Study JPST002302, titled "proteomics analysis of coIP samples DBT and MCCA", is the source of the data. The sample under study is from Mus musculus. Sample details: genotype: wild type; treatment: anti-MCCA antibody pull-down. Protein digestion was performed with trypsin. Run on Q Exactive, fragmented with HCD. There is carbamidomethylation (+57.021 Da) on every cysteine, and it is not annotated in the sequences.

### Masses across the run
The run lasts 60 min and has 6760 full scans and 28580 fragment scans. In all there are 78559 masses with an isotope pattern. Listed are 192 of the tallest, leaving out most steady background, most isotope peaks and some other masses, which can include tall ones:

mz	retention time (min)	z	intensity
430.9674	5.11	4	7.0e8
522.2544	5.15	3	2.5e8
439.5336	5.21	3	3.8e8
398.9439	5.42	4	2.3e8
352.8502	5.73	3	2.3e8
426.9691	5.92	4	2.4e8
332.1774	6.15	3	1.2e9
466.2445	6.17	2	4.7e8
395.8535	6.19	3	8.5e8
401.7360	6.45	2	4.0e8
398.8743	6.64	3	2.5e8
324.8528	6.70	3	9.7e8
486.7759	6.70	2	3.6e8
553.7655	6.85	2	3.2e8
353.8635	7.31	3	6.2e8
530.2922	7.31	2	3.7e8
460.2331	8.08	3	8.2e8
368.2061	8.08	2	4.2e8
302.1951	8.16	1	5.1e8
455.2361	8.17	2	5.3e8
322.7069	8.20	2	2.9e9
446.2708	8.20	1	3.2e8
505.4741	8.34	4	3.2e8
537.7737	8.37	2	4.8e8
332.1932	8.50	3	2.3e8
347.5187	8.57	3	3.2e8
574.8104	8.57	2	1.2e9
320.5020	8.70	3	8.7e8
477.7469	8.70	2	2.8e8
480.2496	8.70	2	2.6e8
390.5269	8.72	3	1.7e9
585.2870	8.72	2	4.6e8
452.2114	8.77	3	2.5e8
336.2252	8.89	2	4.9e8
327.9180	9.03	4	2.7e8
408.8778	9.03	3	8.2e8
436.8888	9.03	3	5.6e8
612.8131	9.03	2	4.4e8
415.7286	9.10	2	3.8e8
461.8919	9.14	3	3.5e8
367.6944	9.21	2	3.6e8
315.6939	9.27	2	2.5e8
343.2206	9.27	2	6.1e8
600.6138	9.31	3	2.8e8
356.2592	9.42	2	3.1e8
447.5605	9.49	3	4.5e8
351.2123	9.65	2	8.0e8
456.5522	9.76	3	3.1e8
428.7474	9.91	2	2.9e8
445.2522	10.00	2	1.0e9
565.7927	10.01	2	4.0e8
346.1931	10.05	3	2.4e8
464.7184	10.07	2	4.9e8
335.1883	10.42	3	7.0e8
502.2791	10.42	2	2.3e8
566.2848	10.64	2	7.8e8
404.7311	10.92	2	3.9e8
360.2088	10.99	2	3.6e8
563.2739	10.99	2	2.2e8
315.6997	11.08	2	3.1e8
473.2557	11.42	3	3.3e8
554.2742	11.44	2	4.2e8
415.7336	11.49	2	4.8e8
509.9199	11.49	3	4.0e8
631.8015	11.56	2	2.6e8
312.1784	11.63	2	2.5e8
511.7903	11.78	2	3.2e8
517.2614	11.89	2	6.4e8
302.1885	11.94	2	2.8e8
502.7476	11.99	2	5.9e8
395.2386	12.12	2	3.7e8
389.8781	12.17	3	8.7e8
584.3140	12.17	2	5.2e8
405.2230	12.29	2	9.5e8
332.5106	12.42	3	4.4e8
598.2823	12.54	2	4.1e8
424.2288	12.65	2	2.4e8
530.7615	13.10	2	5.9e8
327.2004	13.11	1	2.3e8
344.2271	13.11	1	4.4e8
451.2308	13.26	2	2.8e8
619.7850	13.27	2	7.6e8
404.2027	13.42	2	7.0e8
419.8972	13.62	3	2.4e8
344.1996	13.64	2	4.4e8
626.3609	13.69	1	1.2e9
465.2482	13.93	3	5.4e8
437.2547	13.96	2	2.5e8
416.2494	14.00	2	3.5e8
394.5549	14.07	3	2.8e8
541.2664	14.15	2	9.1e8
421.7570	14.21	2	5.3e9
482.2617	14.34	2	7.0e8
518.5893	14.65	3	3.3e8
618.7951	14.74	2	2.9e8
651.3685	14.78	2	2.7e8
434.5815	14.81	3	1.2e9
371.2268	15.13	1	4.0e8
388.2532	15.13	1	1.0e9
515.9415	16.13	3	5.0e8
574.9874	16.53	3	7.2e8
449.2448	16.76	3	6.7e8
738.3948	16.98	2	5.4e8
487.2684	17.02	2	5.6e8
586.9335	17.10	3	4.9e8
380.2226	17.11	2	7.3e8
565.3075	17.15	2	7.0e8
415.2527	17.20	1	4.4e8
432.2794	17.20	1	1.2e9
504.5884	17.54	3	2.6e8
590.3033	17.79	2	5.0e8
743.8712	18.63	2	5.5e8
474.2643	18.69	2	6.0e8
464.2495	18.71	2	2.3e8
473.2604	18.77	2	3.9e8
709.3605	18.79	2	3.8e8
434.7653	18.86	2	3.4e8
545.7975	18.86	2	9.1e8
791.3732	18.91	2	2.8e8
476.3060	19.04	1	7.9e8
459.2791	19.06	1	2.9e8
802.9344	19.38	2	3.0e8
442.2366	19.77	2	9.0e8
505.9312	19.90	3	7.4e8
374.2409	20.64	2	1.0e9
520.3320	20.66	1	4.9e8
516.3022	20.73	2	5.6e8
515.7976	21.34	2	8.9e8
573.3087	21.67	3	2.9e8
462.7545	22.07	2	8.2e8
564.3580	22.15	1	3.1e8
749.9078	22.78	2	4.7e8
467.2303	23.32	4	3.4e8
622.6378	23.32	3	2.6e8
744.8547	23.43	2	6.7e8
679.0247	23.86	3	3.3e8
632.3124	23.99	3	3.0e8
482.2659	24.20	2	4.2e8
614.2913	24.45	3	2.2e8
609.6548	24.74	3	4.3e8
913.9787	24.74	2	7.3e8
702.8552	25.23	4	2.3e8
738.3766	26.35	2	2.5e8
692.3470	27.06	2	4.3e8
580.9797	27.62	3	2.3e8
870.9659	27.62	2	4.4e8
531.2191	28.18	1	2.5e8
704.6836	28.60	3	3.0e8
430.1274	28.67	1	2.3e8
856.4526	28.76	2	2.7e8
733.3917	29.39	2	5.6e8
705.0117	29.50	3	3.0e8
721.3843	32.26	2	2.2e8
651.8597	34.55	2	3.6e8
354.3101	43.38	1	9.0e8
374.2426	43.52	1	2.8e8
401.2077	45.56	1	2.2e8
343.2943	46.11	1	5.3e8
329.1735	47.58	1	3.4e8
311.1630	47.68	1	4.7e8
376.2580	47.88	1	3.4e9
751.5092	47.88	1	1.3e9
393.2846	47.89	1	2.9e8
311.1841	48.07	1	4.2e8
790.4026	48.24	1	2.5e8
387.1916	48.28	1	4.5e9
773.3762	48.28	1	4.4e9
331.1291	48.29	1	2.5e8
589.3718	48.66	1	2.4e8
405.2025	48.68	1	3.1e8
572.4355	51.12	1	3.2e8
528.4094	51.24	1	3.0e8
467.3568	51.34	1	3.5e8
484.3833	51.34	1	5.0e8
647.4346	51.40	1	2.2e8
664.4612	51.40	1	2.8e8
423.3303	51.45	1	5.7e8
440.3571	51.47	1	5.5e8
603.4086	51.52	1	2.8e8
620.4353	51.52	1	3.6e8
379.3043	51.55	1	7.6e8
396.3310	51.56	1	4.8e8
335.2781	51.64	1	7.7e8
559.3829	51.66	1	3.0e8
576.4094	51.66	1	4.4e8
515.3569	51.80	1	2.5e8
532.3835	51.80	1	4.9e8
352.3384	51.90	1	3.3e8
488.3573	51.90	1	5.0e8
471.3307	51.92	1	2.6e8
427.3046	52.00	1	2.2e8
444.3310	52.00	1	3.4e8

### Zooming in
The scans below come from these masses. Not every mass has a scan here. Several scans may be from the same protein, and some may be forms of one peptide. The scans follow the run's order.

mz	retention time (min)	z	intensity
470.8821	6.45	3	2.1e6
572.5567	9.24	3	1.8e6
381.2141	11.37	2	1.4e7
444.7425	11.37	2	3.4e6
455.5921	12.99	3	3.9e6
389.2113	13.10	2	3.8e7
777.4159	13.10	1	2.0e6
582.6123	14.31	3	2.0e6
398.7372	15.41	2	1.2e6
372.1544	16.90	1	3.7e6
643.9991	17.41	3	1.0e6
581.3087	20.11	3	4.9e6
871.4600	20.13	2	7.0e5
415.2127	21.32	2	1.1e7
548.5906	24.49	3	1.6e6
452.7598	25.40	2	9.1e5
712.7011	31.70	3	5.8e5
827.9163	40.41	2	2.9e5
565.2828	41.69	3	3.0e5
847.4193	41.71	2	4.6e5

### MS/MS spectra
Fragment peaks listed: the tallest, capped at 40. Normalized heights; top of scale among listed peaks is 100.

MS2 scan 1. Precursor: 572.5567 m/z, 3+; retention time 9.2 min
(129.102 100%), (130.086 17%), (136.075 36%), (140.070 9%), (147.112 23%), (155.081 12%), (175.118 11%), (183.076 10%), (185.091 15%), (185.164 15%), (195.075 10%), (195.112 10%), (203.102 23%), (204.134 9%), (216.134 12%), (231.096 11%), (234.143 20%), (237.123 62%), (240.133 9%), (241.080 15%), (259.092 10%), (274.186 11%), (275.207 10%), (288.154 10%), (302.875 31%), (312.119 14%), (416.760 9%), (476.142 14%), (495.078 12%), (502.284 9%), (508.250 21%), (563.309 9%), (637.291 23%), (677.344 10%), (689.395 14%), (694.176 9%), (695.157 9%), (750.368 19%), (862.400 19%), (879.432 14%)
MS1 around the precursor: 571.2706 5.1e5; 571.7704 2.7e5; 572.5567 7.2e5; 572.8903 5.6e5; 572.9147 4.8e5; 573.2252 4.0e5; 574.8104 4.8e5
Peak identities: none
Top hit: no peptide assigned

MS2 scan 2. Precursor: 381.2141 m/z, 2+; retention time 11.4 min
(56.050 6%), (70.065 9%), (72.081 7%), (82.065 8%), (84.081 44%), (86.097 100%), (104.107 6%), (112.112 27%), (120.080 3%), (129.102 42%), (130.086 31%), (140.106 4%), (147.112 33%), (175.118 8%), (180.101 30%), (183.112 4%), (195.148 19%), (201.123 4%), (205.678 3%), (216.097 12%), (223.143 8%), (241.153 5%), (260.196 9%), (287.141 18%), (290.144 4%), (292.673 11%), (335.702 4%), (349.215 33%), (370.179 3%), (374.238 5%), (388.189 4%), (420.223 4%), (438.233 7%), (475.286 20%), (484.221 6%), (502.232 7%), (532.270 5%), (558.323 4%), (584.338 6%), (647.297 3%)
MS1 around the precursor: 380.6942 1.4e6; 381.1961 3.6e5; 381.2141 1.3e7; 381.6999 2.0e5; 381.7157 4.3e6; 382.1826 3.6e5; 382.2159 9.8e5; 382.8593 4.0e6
Peak identities: immonium K-NH3 (84.081); immonium L/I (86.097); a1 (112.112); y1-H2O (129.102); y1-NH3 (130.086); b1 (140.106); y1 (147.112); int(ASG) (216.097); b2-CH4SO (223.143); y2 (260.196); b2 (287.141); p-CH4SO^2+ (349.215); b5-CH4SO (438.233); y5 (475.286); b5-H2O (484.221); b5 (502.232); y6-CH4SO (558.323)
Top hit: [Delta:H(2)C(2)]-IM[Oxidation]ASGIK, fairly high

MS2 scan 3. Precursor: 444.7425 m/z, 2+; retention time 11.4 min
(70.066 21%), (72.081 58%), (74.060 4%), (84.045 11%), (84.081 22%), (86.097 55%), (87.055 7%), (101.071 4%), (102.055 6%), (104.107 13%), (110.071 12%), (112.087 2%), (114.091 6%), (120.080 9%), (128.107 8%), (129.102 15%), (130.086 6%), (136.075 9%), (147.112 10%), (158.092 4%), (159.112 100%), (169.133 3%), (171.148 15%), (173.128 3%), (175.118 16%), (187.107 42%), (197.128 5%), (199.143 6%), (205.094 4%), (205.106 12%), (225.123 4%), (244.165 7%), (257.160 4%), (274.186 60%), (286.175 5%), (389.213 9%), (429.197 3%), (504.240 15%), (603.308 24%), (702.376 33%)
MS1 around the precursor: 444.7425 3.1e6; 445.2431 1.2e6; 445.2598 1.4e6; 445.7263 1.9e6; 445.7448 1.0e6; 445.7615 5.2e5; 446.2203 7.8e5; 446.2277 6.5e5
Peak identities: immonium V (72.081); immonium R-NH3 (112.087); y1-NH3 (158.092); a2 (159.112); int(VV-CO) (171.148); y1 (175.118); b2 (187.107); int(VV) (199.143); y2-NH3 (257.160); y2 (274.186); b3 (286.175); y3 (389.213); int(VVDD) (429.197); y4 (504.240); y5 (603.308); y6 (702.376)
Top hit: SVVVDDVR, high

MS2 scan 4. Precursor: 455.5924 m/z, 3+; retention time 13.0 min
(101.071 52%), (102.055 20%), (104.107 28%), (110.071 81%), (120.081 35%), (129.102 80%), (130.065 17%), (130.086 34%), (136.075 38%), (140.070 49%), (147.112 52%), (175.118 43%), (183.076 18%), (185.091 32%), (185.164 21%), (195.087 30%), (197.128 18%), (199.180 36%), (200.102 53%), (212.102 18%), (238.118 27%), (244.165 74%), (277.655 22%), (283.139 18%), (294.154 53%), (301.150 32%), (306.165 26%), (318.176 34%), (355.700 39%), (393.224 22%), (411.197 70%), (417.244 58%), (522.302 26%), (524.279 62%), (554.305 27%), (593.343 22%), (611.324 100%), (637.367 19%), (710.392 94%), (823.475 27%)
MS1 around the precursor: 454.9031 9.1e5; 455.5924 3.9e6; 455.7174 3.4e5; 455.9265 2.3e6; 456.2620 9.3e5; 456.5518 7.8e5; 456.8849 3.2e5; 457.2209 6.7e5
Peak identities: a1 (101.071); immonium H (110.071); y1-H2O (129.102); y1-NH3 (130.086); y1 (147.112); int(GH) (195.087); int(AQ) (200.102); b2-H2O (212.102); y5^2+ (277.655); b3-H2O (283.139); int(VGH) (294.154); b3 (301.150); y6^2+ (306.165); y3 (318.176); y7^2+ (355.700); int(VGHV) (393.224); b4-H2O (411.197); y4 (417.244); b5-H2O (524.279); y5 (554.305); y6 (611.324); b6-H2O (637.367); y7 (710.392); y8 (823.475)
Top hit: QTAQLIVGHVGNK, high

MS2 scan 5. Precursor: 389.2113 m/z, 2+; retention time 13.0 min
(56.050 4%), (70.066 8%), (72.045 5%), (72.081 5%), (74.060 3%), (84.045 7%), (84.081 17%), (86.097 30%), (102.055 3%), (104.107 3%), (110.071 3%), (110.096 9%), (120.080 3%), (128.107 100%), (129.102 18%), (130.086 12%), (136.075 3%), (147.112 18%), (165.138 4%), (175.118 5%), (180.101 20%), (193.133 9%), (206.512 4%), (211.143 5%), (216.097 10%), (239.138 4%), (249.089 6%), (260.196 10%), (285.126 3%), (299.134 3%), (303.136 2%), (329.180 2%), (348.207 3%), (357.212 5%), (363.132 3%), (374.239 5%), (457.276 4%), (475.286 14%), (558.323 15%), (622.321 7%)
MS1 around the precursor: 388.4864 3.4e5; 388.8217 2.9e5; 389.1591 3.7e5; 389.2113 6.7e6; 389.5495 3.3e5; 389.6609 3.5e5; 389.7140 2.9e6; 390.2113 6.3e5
Against scan 2, this peptide measures about 15.99 Da heavier. Recurring here: scan 2's y1, y2 and y5. Moved by the same mass: scan 2's b2 to 303.136.
Peak identities: immonium K-NH3 (84.081); immonium L/I (86.097); a1 (128.107); y1-H2O (129.102); y1-NH3 (130.086); y1 (147.112); int(ASG) (216.097); b2-CH4SO (239.138); y2 (260.196); b2-H2O (285.126); b2 (303.136); int(ASGI) (329.180); p-CH4SO^2+ (357.212); int(M[Oxidation]ASG) (363.132); y5-H2O (457.276); y5 (475.286); y6-CH4SO (558.323); y6 (622.321)
Top hit: [Acetyl]-IM[Oxidation]ASGIK, fairly high

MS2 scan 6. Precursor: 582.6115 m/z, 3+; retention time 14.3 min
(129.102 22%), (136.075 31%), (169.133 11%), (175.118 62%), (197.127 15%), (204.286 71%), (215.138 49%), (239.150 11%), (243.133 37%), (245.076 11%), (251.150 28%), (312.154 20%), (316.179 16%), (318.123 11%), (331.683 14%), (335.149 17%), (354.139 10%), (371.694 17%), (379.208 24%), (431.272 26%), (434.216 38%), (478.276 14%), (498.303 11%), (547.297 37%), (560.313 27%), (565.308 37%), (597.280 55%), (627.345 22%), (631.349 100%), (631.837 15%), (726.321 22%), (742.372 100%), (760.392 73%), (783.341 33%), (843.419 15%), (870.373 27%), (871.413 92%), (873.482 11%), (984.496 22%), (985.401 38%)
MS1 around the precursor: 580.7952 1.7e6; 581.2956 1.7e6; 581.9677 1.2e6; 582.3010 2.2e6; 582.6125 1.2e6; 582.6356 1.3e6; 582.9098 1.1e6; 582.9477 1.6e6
Peak identities: immonium Y (136.075); y1 (175.118); b2 (251.150); int(PVD) (312.154); y2-NH3 (318.123); b6^2+ (331.683); y2 (335.149); b3 (379.208); y3 (434.216); b4 (478.276); b5-H2O (547.297); b5 (565.308); y4 (597.280); y5 (726.321); y6 (783.341); y7 (870.373); y8 (985.401)
Top hit: LHQVSPVDSGEYVCR, high

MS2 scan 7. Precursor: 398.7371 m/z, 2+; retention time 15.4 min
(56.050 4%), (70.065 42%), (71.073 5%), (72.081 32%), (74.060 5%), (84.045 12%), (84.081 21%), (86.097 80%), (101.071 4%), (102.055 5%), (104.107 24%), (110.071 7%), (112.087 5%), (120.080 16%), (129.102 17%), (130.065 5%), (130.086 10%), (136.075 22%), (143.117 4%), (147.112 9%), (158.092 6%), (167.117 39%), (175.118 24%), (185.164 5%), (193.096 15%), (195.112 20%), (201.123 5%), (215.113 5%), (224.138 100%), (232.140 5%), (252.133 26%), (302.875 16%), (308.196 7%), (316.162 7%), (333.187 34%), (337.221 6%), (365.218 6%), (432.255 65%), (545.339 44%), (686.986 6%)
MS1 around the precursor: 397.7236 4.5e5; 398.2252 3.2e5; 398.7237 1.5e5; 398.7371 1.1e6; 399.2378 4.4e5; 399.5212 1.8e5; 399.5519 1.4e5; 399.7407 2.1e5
Peak identities: immonium P (70.065); immonium E-H2O (84.045); immonium K-NH3 (84.081); immonium L/I (86.097); immonium E (102.055); immonium R-NH3 (112.087); y1-NH3 (158.092); a2 (167.117); y1 (175.118); b2 (195.112); a3 (224.138); b3 (252.133); a4 (337.221); b4 (365.218); y3 (432.255); y4 (545.339)
Top hit: [Delta:H(2)C(2)]-APGLEKR, medium

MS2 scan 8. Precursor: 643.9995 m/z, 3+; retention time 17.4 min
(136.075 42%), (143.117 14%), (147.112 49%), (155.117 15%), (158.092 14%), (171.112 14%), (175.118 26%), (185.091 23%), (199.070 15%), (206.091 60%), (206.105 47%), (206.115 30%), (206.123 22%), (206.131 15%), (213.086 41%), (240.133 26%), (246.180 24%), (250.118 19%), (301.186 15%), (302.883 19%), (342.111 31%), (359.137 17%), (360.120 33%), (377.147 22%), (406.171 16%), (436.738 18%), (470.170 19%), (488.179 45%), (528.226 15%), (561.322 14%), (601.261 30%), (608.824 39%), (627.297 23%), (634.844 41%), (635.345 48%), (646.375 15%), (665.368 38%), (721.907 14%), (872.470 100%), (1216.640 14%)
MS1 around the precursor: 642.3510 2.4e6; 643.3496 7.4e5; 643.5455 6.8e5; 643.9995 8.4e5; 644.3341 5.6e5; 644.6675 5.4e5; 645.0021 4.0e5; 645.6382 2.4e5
Peak identities: int(AV-CO) (143.117); y1 (147.112); int(AV) (171.112); a2 (185.091); b2 (213.086); y2 (246.180); b3-H2O (342.111); b3 (360.120); y8^2+ (436.738); b4-H2O (470.170); b4 (488.179); int(PETEA) (528.226); b5 (601.261); y11^2+ (608.824); int(PETEAV) (627.297); y6 (646.375); y12^2+ (665.368); y13^2+ (721.907); y8 (872.470); y11 (1216.640)
Top hit: [Delta:H(2)C(2)]-EGM[Oxidation]QLISEKPETEAVVK, fairly high

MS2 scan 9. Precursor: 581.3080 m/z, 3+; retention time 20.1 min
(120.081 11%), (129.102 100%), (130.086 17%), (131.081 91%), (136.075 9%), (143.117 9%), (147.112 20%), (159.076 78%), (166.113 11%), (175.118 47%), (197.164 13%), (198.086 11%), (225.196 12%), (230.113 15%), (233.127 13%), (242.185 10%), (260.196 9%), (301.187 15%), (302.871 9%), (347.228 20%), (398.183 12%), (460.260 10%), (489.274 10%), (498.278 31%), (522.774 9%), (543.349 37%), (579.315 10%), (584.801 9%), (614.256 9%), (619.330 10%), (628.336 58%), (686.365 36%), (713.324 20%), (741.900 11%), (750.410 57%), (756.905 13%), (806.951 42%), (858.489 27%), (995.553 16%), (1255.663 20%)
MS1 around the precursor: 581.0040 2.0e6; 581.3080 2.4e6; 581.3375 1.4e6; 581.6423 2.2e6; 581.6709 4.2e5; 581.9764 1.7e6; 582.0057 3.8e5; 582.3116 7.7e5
Peak identities: y1-H2O (129.102); y1-NH3 (130.086); a2 (131.081); immonium Y (136.075); y1 (147.112); b2 (159.076); b3 (230.113); y2-H2O (242.185); y2 (260.196); y3 (347.228); int(PYH) (398.183); y9-H2O^2+ (489.274); y9^2+ (498.278); y5 (543.349); int(PYHSE) (614.256); y11-H2O^2+ (619.330); y11^2+ (628.336); int(PYHSEV) (713.324); y14^2+ (756.905); y8 (858.489); y9 (995.553); y11 (1255.663)
Top hit: SAASGIPYHSEVPVSLK, high

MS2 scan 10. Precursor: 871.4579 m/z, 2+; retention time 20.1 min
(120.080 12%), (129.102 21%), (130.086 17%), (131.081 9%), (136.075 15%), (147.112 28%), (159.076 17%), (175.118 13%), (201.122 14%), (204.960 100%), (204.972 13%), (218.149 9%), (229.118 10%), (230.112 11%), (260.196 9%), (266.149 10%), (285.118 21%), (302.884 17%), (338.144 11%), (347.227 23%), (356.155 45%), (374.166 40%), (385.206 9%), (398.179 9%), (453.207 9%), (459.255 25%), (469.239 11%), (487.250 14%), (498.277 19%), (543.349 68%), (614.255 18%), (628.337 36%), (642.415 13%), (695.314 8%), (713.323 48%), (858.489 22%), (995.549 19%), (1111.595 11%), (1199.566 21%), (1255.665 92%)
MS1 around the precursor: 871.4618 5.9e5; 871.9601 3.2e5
The same neutral mass as scan 9, at another charge and at about the same time. Recurring here: that scan's y2, y3, y5, y8, y9, y9^2+, y11 and y11^2+.
Peak identities: y1-H2O (129.102); y1-NH3 (130.086); a2 (131.081); immonium Y (136.075); y1 (147.112); b2 (159.076); int(SL) (201.122); int(EV) (229.118); b3 (230.112); y2 (260.196); y3 (347.227); b5-H2O (356.155); b5 (374.166); int(PYH) (398.179); int(HSEV) (453.207); a6 (459.255); b6-H2O (469.239); b6 (487.250); y9^2+ (498.277); y5 (543.349); int(PYHSE) (614.255); y11^2+ (628.337); y6 (642.415); int(PYHSEV) (713.323); y8 (858.489); y9 (995.549); b12 (1199.566); y11 (1255.665)
Top hit: SAASGIPYHSEVPVSLK, high

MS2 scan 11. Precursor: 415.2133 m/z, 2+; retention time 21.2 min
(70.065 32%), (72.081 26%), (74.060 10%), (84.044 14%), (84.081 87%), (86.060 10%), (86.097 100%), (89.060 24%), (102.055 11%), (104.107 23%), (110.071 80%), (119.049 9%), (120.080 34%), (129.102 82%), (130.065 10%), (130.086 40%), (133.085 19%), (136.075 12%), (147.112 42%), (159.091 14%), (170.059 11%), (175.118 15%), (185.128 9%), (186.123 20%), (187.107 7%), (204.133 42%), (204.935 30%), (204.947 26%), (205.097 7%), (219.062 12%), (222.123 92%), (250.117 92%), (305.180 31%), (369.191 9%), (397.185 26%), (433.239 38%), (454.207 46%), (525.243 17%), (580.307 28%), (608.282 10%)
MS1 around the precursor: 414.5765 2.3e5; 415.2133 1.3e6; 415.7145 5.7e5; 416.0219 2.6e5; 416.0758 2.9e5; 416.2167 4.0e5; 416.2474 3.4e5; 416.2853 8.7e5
Peak identities: immonium P (70.065); immonium T (74.060); immonium K-NH3 (84.081); y1-H2O (129.102); y1-NH3 (130.086); y1 (147.112); immonium W (159.091); y3 (305.180); a3 (369.191); b3 (397.185); y5 (433.239); b4 (454.207); b5 (525.243)
Top hit: [Acetyl]-WPAGAGTK, fairly high

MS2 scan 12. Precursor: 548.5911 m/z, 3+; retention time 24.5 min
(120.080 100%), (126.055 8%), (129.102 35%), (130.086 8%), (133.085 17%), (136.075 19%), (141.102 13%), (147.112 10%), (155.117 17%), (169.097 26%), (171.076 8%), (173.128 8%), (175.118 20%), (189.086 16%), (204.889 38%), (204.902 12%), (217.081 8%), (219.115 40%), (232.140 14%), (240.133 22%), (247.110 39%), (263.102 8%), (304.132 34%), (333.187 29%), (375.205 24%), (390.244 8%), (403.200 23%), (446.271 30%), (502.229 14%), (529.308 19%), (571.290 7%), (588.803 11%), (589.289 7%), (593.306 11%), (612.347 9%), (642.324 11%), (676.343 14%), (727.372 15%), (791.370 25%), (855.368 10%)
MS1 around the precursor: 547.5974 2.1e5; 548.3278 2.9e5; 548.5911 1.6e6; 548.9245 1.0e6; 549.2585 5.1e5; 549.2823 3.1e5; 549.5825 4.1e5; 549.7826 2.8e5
Peak identities: immonium F (120.080); int(PA-CO) (141.102); int(PA) (169.097); y1 (175.118); a2 (219.115); y2 (232.140); b3-CH4SO (240.133); b2 (247.110); int(FD) (263.102); b3 (304.132); y3 (333.187); a4 (375.205); b4 (403.200); y4 (446.271); int(PAAFD) (502.229); b6 (571.290); b7 (642.324); y7 (855.368)
Top hit: M[Oxidation]VGVPAAFDM[Dioxidation]MLTGR, low; M[Oxidation]VGVPAAFDMM[Dioxidation]LTGR, low
The fragments leave the site open.

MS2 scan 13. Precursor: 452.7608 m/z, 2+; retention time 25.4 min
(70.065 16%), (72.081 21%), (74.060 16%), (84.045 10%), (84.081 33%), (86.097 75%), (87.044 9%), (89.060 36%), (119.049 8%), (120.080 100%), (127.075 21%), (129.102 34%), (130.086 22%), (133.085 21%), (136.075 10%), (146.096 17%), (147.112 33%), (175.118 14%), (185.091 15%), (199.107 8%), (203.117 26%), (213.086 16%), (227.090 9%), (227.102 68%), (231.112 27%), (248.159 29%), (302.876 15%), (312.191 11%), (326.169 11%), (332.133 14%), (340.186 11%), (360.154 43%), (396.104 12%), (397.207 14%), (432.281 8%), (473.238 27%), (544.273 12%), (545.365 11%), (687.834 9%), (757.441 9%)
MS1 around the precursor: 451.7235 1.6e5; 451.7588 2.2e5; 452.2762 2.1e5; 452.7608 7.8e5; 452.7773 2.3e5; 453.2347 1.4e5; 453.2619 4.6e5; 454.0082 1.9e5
Peak identities: immonium T (74.060); immonium E-H2O (84.045); immonium K-NH3 (84.081); immonium L/I (86.097); immonium F (120.080); y1-H2O (129.102); y1-NH3 (130.086); a1 (146.096); y1 (147.112); a2 (203.117); b2 (231.112); y2 (248.159); b3 (360.154); y4 (432.281); b4 (473.238); b5 (544.273); y5 (545.365)
Top hit: [Delta:H(2)C(2)]-FGELALTK, fairly high

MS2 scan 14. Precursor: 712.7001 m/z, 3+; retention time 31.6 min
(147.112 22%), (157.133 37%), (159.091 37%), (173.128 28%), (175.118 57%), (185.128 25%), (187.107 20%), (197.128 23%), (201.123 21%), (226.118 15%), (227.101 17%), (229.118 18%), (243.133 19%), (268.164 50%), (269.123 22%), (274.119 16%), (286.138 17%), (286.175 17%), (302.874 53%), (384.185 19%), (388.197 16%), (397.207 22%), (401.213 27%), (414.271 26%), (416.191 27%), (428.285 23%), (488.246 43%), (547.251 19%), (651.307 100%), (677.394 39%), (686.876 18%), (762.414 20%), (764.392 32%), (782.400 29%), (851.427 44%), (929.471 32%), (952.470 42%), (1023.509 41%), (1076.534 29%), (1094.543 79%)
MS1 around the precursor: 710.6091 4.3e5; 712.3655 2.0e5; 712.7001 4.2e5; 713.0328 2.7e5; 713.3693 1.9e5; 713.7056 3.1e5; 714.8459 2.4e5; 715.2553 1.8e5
Peak identities: int(IA-CO) (157.133); int(SL-CO) (173.128); y1 (175.118); int(IA) (185.128); b2 (187.107); int(SL) (201.123); int(EP) (227.101); int(VE) (229.118); b3-H2O (268.164); int(PGN) (269.123); b3 (286.175); y3-NH3 (384.185); y3 (401.213); int(PGNF) (416.191); y4 (488.246); y5 (651.307); y6 (764.392); b8 (782.400); y7 (851.427); b9 (929.471); y8 (952.470); y9 (1023.509); y10-H2O (1076.534); y10 (1094.543)
Top hit: VSVVEPGNFIAATSLYSPER, high

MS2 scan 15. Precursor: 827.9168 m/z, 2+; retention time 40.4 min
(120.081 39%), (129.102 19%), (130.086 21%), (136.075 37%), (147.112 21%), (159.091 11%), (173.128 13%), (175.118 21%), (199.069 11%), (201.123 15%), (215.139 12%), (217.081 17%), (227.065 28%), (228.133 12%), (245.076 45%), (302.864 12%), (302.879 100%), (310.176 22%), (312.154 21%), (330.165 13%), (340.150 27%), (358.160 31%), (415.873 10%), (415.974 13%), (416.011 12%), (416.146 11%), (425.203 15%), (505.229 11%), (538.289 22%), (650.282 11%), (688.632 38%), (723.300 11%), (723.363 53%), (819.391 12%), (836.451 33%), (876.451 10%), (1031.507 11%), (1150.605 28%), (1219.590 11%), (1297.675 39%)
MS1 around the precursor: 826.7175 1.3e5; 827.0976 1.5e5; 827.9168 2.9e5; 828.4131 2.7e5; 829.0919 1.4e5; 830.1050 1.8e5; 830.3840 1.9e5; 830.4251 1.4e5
Peak identities: immonium F (120.081); y1-H2O (129.102); y1-NH3 (130.086); immonium Y (136.075); y1 (147.112); int(SI-CO) (173.128); int(SI) (201.123); a2 (217.081); b2-H2O (227.065); int(NL) (228.133); b2 (245.076); y2 (310.176); a3 (330.165); b3-H2O (340.150); b3 (358.160); y3 (425.203); b4 (505.229); y4 (538.289); y6 (723.363); b7 (819.391); y7 (836.451); y10 (1150.605); y11 (1297.675)
Top hit: [Acetyl]-DSIFSNLIGQLDYK, medium

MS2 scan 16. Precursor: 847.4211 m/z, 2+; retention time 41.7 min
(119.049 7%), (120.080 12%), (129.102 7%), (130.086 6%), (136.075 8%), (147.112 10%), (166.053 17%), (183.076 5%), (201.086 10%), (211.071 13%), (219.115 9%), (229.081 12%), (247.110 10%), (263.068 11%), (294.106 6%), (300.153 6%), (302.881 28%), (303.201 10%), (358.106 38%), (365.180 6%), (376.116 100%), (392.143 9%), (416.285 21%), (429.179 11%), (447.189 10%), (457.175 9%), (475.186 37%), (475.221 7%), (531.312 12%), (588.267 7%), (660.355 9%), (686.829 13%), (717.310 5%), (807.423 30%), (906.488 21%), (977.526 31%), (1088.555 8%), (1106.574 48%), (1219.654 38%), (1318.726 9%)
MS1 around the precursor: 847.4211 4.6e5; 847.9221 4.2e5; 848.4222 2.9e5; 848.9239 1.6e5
Peak identities: immonium F (120.080); y1-H2O (129.102); y1-NH3 (130.086); y1 (147.112); a2 (201.086); b2-H2O (211.071); int(M[Oxidation]V-CO) (219.115); b2 (229.081); int(M[Oxidation]V) (247.110); int(DM[Oxidation]) (263.068); int(EAV) (300.153); y3 (303.201); b3-H2O (358.106); b3 (376.116); int(FED) (392.143); y4 (416.285); a4 (447.189); b4-H2O (457.175); b4 (475.186); int(DM[Oxidation]VI) (475.221); y5 (531.312); b5 (588.267); y6 (660.355); b6 (717.310); y7 (807.423); y8 (906.488); y9 (977.526); y10-H2O (1088.555); y10 (1106.574); y11 (1219.654); y12 (1318.726)
Top hit: [Acetyl]-ADM[Oxidation]VIEAVFEDLGVK, fairly high

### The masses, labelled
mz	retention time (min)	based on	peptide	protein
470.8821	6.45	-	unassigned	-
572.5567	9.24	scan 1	unassigned	-
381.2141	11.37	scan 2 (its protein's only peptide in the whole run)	[Delta:H(2)C(2)]-IM[Oxidation]ASGIK	Prdm2 (rests on one peptide)
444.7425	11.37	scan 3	SVVVDDVR	Oplah
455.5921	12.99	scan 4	QTAQLIVGHVGNK	Fam120c
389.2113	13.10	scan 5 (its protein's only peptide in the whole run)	[Acetyl]-IM[Oxidation]ASGIK	Prdm2 (rests on one peptide)
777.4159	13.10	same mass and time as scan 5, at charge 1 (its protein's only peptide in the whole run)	[Acetyl]-IM[Oxidation]ASGIK	Prdm2 (rests on one peptide)
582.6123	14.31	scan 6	LHQVSPVDSGEYVCR	a variant or close relative of Hspg2
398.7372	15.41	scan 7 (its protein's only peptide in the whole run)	[Delta:H(2)C(2)]-APGLEKR (uncertain)	Znf541, if the peptide is right (rests on one peptide)
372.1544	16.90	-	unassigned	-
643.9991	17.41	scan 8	[Delta:H(2)C(2)]-EGM[Oxidation]QLISEKPETEAVVK	Sptbn1
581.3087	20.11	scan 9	SAASGIPYHSEVPVSLK	Sptbn1
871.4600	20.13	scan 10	SAASGIPYHSEVPVSLK	Sptbn1
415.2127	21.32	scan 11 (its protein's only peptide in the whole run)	[Acetyl]-WPAGAGTK	Nwd2 (rests on one peptide)
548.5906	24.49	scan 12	M[Oxidation]VGVPAAFDM[Dioxidation]MLTGR (site uncertain)	Hadha
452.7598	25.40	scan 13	[Delta:H(2)C(2)]-FGELALTK	Hadha
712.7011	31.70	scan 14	VSVVEPGNFIAATSLYSPER	Bdh1
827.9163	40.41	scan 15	[Acetyl]-DSIFSNLIGQLDYK (uncertain)	Hadha, if the peptide is right
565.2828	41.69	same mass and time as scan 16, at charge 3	[Acetyl]-ADM[Oxidation]VIEAVFEDLGVK	Hadha
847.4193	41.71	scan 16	[Acetyl]-ADM[Oxidation]VIEAVFEDLGVK	Hadha

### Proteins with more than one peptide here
- Scans 8, 9 and 10: 2 peptides of Spectrin beta chain, non-erythrocytic 1 (Sptbn1, Q62261). These scans cover residues 1336-1352 and 2241-2257 of its 2363 residues.
- Scans 12, 13 and 16: 3 peptides of Trifunctional enzyme subunit alpha, mitochondrial (Hadha, Q8BMS1). These scans cover residues 191-205, 327-334 and 441-455 of its 763 residues. Scan 15 may belong here too.